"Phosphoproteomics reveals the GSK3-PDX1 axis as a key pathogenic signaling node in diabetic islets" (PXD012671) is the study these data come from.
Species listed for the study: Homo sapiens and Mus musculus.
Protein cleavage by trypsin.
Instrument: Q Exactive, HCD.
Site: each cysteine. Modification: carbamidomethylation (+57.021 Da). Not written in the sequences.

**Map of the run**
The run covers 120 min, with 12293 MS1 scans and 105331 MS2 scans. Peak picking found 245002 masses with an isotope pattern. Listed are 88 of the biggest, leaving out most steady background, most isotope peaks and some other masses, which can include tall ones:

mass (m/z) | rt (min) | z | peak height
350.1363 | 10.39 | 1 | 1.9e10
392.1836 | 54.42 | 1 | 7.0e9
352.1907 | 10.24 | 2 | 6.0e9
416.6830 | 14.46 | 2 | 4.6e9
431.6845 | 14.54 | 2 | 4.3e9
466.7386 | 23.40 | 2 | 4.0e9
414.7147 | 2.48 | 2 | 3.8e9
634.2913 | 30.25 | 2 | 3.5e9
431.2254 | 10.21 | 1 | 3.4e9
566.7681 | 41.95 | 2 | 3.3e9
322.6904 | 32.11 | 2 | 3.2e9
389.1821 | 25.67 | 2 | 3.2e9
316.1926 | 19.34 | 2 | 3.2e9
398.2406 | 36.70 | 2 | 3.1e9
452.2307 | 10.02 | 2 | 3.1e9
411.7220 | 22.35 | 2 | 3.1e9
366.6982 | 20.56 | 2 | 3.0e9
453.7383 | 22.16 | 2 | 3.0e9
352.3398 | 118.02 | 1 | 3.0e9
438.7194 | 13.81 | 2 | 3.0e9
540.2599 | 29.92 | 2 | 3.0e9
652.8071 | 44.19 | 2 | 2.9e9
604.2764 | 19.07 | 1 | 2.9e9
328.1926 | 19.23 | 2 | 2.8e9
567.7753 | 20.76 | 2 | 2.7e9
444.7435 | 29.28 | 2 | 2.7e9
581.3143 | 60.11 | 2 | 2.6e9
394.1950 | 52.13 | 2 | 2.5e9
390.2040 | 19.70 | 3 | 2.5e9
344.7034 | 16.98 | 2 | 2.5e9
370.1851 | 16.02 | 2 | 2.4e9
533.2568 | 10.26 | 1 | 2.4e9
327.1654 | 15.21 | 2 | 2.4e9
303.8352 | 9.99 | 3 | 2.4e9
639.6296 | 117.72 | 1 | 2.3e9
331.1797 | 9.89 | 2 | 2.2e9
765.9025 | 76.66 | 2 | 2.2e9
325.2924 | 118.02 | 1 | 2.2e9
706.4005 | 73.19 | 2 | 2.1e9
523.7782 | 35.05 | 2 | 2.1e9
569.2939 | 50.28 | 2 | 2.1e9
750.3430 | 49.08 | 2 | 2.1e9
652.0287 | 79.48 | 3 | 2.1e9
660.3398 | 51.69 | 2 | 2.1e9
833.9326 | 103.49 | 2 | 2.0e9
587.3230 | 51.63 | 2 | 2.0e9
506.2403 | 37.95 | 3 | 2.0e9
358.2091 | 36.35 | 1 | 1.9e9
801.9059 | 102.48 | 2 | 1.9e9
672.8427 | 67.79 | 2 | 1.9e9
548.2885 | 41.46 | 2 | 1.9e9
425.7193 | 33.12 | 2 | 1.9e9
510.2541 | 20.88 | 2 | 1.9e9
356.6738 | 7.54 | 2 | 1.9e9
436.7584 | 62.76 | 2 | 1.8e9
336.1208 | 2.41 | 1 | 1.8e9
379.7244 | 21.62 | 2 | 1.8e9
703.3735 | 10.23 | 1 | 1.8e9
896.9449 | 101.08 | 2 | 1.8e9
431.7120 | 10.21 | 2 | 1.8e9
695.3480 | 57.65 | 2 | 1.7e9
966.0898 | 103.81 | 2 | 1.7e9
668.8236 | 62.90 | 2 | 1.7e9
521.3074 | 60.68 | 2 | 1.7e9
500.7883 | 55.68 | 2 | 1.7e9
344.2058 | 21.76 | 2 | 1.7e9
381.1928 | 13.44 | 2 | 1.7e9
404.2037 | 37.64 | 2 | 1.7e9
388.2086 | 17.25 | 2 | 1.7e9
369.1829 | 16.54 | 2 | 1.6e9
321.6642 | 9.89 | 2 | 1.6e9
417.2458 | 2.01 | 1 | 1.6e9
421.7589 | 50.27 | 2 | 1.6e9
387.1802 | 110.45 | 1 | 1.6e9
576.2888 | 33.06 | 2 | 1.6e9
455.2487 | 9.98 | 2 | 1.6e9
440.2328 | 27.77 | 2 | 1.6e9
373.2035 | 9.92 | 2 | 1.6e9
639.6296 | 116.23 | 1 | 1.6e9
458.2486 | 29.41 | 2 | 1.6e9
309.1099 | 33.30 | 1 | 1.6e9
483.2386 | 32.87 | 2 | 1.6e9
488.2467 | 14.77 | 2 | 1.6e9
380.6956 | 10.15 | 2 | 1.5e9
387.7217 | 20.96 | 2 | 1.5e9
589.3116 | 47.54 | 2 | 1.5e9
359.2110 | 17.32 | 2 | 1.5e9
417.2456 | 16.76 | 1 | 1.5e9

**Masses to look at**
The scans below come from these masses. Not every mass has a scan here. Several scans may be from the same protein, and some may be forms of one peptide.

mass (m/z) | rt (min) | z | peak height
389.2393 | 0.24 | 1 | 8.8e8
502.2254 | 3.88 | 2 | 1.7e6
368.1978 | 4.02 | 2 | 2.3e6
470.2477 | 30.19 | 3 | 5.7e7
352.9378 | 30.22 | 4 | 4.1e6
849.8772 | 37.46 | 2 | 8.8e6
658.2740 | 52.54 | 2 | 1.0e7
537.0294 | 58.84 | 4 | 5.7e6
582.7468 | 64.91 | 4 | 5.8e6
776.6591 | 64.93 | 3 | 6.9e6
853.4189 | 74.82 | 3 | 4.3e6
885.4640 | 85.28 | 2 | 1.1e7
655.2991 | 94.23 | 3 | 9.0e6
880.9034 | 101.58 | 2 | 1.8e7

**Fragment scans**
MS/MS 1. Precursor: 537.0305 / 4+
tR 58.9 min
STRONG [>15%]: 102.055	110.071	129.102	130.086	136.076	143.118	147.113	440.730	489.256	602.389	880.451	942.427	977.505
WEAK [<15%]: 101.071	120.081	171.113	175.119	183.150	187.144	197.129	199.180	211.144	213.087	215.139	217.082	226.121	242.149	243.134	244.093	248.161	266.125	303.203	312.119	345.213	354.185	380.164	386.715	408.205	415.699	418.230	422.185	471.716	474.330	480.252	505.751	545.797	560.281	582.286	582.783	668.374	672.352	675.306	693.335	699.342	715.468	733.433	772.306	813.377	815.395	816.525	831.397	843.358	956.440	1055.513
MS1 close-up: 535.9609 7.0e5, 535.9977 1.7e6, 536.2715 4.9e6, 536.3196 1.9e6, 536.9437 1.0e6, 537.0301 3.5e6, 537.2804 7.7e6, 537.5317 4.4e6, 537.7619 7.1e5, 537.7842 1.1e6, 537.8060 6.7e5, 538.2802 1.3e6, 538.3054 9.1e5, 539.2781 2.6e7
Explained peaks: 147.113 (y1 +K); 303.203 (y3 +GV); 418.230 (y4 +N(+0.98)); 668.374 (y6 +HL); 880.451 (y8 +PD); 440.730 (y8^2); 977.505 (y9 +P); 489.256 (y9^2); 545.797 (y10^2 +L); 171.113 (b2 +VA); 699.342 (b6); 813.377 (b7 +N); 942.427 (b8 +E); 471.716 (b8^2); 1055.513 (b9 +I); 129.102 (y1-18); 130.086 (y1-17); 480.252 (y9-18^2); 143.118 (a2); 183.150 (internal-LP-28); 211.144 (internal-LP); 213.087 (internal-PD); 215.139 (internal-EI-28); 243.134 (internal-EI); 244.093 (internal-EN); 560.281 (internal-PPDHL); 675.306 (internal-PPDHLN(+0.98)); 102.055 (imm. E); 110.071 (imm. H)
Candidate sequences:
#1 VANREENEILPPDHLN(+0.98)GVK: secure, 99%
From: 45 kDa calcium-binding protein (SDF4, Q9BRK5)

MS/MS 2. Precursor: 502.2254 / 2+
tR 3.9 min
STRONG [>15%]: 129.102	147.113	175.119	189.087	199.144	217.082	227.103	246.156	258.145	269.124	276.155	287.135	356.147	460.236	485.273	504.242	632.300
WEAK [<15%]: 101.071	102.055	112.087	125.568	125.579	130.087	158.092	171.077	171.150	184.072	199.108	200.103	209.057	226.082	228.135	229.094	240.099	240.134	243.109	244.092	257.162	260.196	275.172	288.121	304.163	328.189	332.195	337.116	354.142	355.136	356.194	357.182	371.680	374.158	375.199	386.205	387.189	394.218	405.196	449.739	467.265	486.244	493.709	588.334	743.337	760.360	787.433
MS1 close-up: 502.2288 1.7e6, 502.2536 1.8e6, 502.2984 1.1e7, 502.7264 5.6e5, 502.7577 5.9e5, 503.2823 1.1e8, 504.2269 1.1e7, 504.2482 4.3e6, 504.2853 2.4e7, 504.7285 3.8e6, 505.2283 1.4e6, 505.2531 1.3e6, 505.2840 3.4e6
Explained peaks: 175.119 (y1 +R); 246.156 (y2 +A); 375.199 (y3 +E); 504.242 (y4 +E); 632.300 (y5 +Q); 760.360 (y6 +Q); 244.092 (b2 +EN); 158.092 (y1-17); 743.337 (y6-17); 371.680 (y6-18^2); 226.082 (b2-18); 354.142 (b3-18); 102.055 (a1); 493.709 (parent-17^2); 101.071 (imm. Q); 112.087 (imm. R-17)
Candidate sequences:
#1 ENQQEEAR: secure, 99%
From: 4-aminobutyrate aminotransferase, mitochondrial (ABAT, P80404)

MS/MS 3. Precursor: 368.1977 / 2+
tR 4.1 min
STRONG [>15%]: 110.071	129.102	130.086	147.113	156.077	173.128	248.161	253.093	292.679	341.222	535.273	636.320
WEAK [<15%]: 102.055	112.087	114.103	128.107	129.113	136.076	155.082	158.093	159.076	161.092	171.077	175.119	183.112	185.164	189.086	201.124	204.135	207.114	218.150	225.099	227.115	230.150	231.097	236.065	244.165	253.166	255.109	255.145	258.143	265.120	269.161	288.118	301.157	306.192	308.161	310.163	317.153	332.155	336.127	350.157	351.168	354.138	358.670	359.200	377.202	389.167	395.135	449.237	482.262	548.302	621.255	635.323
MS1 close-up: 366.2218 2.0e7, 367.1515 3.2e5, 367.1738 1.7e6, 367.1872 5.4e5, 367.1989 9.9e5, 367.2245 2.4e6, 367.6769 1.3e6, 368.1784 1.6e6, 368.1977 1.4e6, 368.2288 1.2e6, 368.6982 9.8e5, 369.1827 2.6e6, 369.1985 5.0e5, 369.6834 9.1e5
Explained peaks: 147.113 (y1 +K); 248.161 (y2 +T); 377.202 (y3 +E); 535.273 (y5 +SA); 636.320 (y6 +T); 201.124 (b2 +VT); 129.102 (y1-18); 130.086 (y1-17); 230.150 (y2-18); 183.112 (b2-18); 173.128 (a2); 288.118 (internal-SAE); 389.167 (internal-TSAE); 102.055 (imm. E)
Candidate sequences:
#1 VTSAETK: probable, 95%
From: E3 ubiquitin-protein ligase BRE1B (RNF40, O75150)

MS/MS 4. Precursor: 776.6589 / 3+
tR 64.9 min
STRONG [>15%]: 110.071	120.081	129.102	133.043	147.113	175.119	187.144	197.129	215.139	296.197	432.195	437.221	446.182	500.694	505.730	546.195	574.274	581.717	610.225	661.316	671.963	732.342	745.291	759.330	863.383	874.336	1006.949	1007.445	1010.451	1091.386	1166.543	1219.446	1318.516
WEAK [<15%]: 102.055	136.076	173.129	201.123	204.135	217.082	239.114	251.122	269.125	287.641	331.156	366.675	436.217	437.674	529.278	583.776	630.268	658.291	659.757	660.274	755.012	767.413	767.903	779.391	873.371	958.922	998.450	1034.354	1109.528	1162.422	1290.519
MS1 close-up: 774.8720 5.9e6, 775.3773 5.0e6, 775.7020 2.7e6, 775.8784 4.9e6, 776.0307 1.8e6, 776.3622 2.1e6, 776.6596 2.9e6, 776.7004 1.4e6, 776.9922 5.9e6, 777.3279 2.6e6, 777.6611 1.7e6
Explained peaks: 175.119 (y1 +R); 574.274 (y4 +HFD); 287.641 (y4^2); 331.156 (y5^2 +S); 732.342 (y6 +A); 366.675 (y6^2); 863.383 (y7 +M); 432.195 (y7^2); 1010.451 (y8 +F); 505.730 (y8^2); 1109.528 (y9 +V); 1166.543 (y10 +G); 583.776 (y10^2); 446.182 (b3 +REC); 630.268 (b5 +PS); 745.291 (b6 +D); 874.336 (b7 +E); 437.674 (b7^2); 1091.386 (b9 +CG); 546.195 (b9^2); 1162.422 (b10 +A); 581.717 (b10^2); 1219.446 (b11 +G); 610.225 (b11^2); 1318.516 (b12 +V); 659.757 (b12^2); 269.125 (b2-17); 1290.519 (a12); 102.055 (imm. E); 110.071 (imm. H); 120.081 (imm. F); 133.043 (imm. C(cam))
Candidate sequences:
#1 RECPSDECGAGVFMASHFDR: secure, 99%
From: Ubiquitin-ribosomal protein eS31 fusion protein (RPS27A, P62979)

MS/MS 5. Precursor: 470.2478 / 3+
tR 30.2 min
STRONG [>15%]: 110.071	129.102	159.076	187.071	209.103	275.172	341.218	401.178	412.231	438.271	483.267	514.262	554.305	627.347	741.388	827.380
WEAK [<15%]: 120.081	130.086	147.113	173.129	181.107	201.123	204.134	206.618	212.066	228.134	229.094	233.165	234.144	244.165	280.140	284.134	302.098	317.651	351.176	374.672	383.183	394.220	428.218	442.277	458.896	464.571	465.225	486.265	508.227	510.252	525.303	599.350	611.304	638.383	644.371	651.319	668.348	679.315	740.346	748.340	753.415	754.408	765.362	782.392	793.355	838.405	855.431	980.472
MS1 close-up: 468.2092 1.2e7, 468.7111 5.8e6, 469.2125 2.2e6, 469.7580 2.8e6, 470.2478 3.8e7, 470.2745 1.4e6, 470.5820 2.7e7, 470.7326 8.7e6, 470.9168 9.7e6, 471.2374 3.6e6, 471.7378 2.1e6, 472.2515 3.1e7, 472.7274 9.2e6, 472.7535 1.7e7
Explained peaks: 147.113 (y1 +K); 204.134 (y2 +G); 275.172 (y3 +A); 412.231 (y4 +H); 206.618 (y4^2); 483.267 (y5 +A); 554.305 (y6 +A); 668.348 (y7 +N); 782.392 (y8 +N); 401.178 (b3 +RED); 514.262 (b4 +L); 627.347 (b5 +L); 741.388 (b6 +N); 855.431 (b7 +N); 428.218 (b7^2); 129.102 (y1-18); 130.086 (y1-17); 394.220 (y4-18); 651.319 (y7-17); 765.362 (y8-17); 383.183 (y8-17^2); 838.405 (b7-17); 980.472 (b9-17); 486.265 (a4); 599.350 (a5); 464.571 (parent-17^3); 181.107 (internal-AH-28); 209.103 (internal-AH); 228.134 (internal-LN); 229.094 (internal-NN); 280.140 (internal-AAH); 341.218 (internal-LLN); 351.176 (internal-AAHA); 110.071 (imm. H)
Candidate sequences:
#1 REDLLNNAAHAGK: secure, 99%
From: 4-aminobutyrate aminotransferase, mitochondrial (ABAT, P80404)

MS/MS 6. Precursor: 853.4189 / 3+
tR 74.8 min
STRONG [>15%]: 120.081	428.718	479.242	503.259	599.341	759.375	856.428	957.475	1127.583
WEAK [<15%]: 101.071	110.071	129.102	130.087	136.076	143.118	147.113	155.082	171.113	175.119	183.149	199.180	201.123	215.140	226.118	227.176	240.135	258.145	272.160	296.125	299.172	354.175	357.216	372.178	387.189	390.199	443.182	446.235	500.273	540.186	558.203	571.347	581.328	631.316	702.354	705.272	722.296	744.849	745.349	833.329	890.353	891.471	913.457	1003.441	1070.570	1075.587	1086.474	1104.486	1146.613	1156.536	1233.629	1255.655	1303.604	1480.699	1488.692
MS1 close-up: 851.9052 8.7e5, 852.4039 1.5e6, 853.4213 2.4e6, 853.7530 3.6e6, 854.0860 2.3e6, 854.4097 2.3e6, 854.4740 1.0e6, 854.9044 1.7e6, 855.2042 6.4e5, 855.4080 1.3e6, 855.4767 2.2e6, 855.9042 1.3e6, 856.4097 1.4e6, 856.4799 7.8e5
Explained peaks: 175.119 (y1 +R); 446.235 (y4 +PSS); 503.259 (y5 +G); 631.316 (y6 +Q); 702.354 (y7 +A); 759.375 (y8 +G); 856.428 (y9 +P); 428.718 (y9^2); 957.475 (y10 +T); 479.242 (y10^2); 1070.570 (y11 +I); 1127.583 (y12 +G); 258.145 (b2 +KE); 387.189 (b3 +E); 500.273 (b4 +L); 599.341 (b5 +V); 1156.536 (b10); 1303.604 (b11 +F); 1488.692 (b13 +QG); 744.849 (b13^2); 240.135 (b2-18); 581.328 (b5-18); 571.347 (a5); 143.118 (internal-GI-28); 155.082 (internal-PG); 171.113 (internal-GI); 215.140 (internal-IT); 226.118 (internal-PGA); 272.160 (internal-GIT); 299.172 (internal-QGI); 354.175 (internal-PGAQ); 372.178 (internal-EEL); 558.203 (internal-PSEED); 705.272 (internal-PSEEDF); 101.071 (imm. Q); 120.081 (imm. F); 745.349 (b13^2+i)
Candidate sequences:
#1 KEELVPSEEDFQGITPGAQGPSSR: secure, 99%
From: E3 ubiquitin-protein ligase BRE1B (RNF40, O75150)

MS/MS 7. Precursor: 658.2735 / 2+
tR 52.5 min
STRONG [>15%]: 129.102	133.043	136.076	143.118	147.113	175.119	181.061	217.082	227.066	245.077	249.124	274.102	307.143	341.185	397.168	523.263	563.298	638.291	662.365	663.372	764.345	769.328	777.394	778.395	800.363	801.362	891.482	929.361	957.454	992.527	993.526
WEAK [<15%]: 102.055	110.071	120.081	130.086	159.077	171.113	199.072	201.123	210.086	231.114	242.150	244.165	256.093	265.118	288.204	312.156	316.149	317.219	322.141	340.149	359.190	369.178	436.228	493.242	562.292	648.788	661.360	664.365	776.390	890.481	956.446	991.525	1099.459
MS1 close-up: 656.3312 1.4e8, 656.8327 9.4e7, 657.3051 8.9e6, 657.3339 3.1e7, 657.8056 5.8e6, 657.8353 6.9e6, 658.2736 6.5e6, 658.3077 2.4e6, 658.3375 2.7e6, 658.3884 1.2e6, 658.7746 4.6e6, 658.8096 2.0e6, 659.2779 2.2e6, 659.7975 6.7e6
Explained peaks: 175.119 (y1 +R); 436.228 (y4 +GGF); 523.263 (y5 +S); 638.291 (y6 +D); 769.328 (y7 +M); 929.361 (y8 +C); 1099.459 (y10 +GI); 217.082 (b2 +ES); 274.102 (b3 +G); 199.072 (b2-18); 256.093 (b3-18); 369.178 (b4-18); 102.055 (a1); 120.081 (imm. F); 133.043 (imm. C(cam))
Candidate sequences:
#1 ESGICMDSGGFR: secure, 99%
From: Secernin-2 (SCRN2, Q96FV2)

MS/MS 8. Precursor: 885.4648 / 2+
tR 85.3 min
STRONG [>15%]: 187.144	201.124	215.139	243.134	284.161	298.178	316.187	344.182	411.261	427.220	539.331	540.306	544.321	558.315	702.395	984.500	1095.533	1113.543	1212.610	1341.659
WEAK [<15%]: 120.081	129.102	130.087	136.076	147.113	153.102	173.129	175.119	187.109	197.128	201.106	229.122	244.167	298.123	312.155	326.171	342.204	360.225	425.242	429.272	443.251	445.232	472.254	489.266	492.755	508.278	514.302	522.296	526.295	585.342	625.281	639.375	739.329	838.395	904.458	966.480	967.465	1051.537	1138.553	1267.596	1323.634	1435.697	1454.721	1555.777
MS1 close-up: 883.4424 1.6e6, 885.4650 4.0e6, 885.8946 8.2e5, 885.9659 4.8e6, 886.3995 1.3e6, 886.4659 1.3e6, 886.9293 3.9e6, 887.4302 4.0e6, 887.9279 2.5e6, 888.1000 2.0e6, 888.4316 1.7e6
Explained peaks: 147.113 (y1 +K); 360.225 (y3 +NV); 489.266 (y4 +E); 984.500 (y9); 492.755 (y9^2); 1113.543 (y10 +E); 1212.610 (y11 +V); 1341.659 (y12 +E); 1555.777 (y14 +TL); 215.139 (b2 +TI); 316.187 (b3 +T); 429.272 (b4 +L); 558.315 (b5 +E); 129.102 (y1-18); 130.087 (y1-17); 966.480 (y9-18); 967.465 (y9-17); 1095.533 (y10-18); 1323.634 (y12-18); 197.128 (b2-18); 298.178 (b3-18); 411.261 (b4-18); 540.306 (b5-18); 639.375 (b6-18); 187.144 (a2); 243.134 (internal-LE); 312.155 (internal-D(-18.01)TI); 326.171 (internal-VEP); 342.204 (internal-LEV); 344.182 (internal-TLE); 443.251 (internal-TLEV); 625.281 (internal-PSD(-18.01)TIE)
Candidate sequences:
#1 TITLEVEPSD(-18.01)TIENVK: uncertain, 55%
#2 TITLEVEPSDT(-18.01)IENVK: outside chance, 15%
#3 TITLEVEPS(-18.01)DTIENVK: outside chance, 15%
The doubt is over which residue is modified.
From: Ubiquitin-ribosomal protein eS31 fusion protein (RPS27A, P62979) (or a close relative)

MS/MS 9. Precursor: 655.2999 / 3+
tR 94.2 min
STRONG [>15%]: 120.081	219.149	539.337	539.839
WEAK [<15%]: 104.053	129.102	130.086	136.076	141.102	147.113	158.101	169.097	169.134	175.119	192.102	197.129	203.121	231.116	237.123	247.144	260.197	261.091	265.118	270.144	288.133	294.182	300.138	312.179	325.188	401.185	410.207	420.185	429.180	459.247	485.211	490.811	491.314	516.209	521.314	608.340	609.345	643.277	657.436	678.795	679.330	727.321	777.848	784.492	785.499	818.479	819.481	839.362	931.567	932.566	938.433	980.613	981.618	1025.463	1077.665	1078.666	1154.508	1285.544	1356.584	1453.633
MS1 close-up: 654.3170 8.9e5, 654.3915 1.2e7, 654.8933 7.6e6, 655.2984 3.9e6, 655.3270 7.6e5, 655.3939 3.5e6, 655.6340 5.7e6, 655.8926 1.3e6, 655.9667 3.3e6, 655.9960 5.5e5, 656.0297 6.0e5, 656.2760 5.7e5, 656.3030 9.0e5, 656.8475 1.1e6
Explained peaks: 175.119 (y1 +R); 312.179 (y2 +H); 459.247 (y3 +F); 679.330 (y5 +GY); 839.362 (y6 +C); 420.185 (y6^2); 938.433 (y7 +V); 1025.463 (y8 +S); 1154.508 (y9 +E); 643.277 (y10^2 +M); 1356.584 (y11 +A); 678.795 (y11^2); 1453.633 (y12 +P); 727.321 (y12^2); 777.848 (y13^2 +T); 247.144 (b2 +FV); 410.207 (b3 +Y); 219.149 (a2); 270.144 (internal-TPA); 300.138 (internal-PAM); 401.185 (internal-TPAM); 429.180 (internal-PAME); 516.209 (internal-PAMES); 104.053 (imm. M); 120.081 (imm. F); 136.076 (imm. Y)
Candidate sequences:
#1 FVYTPAMESVCGYFHR: secure, 99%
From: Metalloproteinase inhibitor 1 (TIMP1, P01033)

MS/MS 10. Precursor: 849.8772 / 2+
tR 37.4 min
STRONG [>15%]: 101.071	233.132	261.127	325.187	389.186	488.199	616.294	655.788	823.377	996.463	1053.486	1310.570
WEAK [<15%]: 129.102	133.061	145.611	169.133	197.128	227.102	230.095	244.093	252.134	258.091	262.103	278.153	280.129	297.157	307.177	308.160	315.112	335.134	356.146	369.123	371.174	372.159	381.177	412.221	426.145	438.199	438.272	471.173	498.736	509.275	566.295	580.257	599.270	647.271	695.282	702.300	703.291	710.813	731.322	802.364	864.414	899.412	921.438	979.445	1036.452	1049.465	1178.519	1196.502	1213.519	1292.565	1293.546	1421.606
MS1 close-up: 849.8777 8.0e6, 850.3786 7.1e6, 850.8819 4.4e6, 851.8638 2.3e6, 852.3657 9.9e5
Explained peaks: 133.061 (y1 +N); 262.103 (y2 +E); 488.199 (y4 +PE); 616.294 (y5 +K); 731.322 (y6 +D); 802.364 (y7 +A); 899.412 (y8 +P); 996.463 (y9 +P); 498.736 (y9^2); 1053.486 (y10 +G); 1213.519 (y11 +C); 1310.570 (y12 +P); 655.788 (y12^2); 261.127 (b2 +M(+15.99)L); 389.186 (b3 +Q); 703.291 (b6 +PCG); 244.093 (y2-18); 471.173 (y4-17); 599.270 (y5-17); 979.445 (y9-17); 1036.452 (y10-17); 1292.565 (y12-18); 1293.546 (y12-17); 647.271 (y12-17^2); 1421.606 (y13-17); 197.128 (b2-64); 325.187 (b3-64); 371.174 (b3-18); 372.159 (b3-17); 710.813 (b13-17^2); 233.132 (a2); 227.102 (internal-PE); 230.095 (internal-PC-28); 252.134 (internal-GPP); 258.091 (internal-PC); 315.112 (internal-PCG); 356.146 (internal-PEE); 381.177 (internal-PPAD); 412.221 (internal-PADK); 509.275 (internal-PPADK); 580.257 (internal-PCGPPA); 101.071 (imm. Q)
Candidate sequences:
#1 M(+15.99)LQPCGPPADKPEEN: secure, 99%
From: Splicing factor 3B subunit 5 (SF3B5, Q9BWJ5)

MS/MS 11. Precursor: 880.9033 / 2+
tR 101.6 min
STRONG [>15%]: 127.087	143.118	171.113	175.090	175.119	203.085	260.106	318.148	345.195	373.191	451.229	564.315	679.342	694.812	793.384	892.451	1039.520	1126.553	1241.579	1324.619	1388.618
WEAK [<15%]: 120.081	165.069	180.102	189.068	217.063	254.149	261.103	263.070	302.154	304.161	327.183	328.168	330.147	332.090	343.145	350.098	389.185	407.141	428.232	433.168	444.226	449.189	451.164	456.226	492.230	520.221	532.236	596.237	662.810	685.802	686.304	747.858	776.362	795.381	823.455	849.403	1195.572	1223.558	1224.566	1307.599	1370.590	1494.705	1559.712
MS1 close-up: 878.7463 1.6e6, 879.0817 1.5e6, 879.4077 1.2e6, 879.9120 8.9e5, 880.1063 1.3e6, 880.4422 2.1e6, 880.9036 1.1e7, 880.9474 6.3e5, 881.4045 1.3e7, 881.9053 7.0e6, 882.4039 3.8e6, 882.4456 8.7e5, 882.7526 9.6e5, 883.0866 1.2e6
Explained peaks: none made
Candidate sequences: none found

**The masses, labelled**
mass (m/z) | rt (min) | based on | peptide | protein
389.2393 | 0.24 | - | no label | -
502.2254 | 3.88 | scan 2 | ENQQEEAR | ABAT
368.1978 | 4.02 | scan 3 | VTSAETK | RNF40
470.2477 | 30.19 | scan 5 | REDLLNNAAHAGK | ABAT
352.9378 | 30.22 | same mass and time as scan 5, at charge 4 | REDLLNNAAHAGK | ABAT
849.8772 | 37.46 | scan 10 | M(+15.99)LQPCGPPADKPEEN | SF3B5
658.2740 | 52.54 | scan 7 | ESGICMDSGGFR | SCRN2
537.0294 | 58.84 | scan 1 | VANREENEILPPDHLN(+0.98)GVK | SDF4
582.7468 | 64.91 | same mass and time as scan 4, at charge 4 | RECPSDECGAGVFMASHFDR | RPS27A
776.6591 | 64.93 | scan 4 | RECPSDECGAGVFMASHFDR | RPS27A
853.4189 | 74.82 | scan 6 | KEELVPSEEDFQGITPGAQGPSSR | RNF40
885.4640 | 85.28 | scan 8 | TITLEVEPSD(-18.01)TIENVK (site uncertain) | RPS27A (or a close relative)
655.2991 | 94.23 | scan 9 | FVYTPAMESVCGYFHR | TIMP1
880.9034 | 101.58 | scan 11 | no label | -

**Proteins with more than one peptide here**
- Scans 2 and 5: 2 peptides of 4-aminobutyrate aminotransferase, mitochondrial (ABAT, P80404). These scans cover residues 261-268 and 401-413 of its 500 residues.
- Scans 3 and 6: 2 peptides of E3 ubiquitin-protein ligase BRE1B (RNF40, O75150). These scans cover residues 265-271 and 579-602 of its 1001 residues.
- Scans 4 and 8: 2 peptides of Ubiquitin-ribosomal protein eS31 fusion protein (RPS27A, P62979). These scans cover residues 12-27 and 119-138 of its 156 residues. 1 of the peptides could also come from a close relative.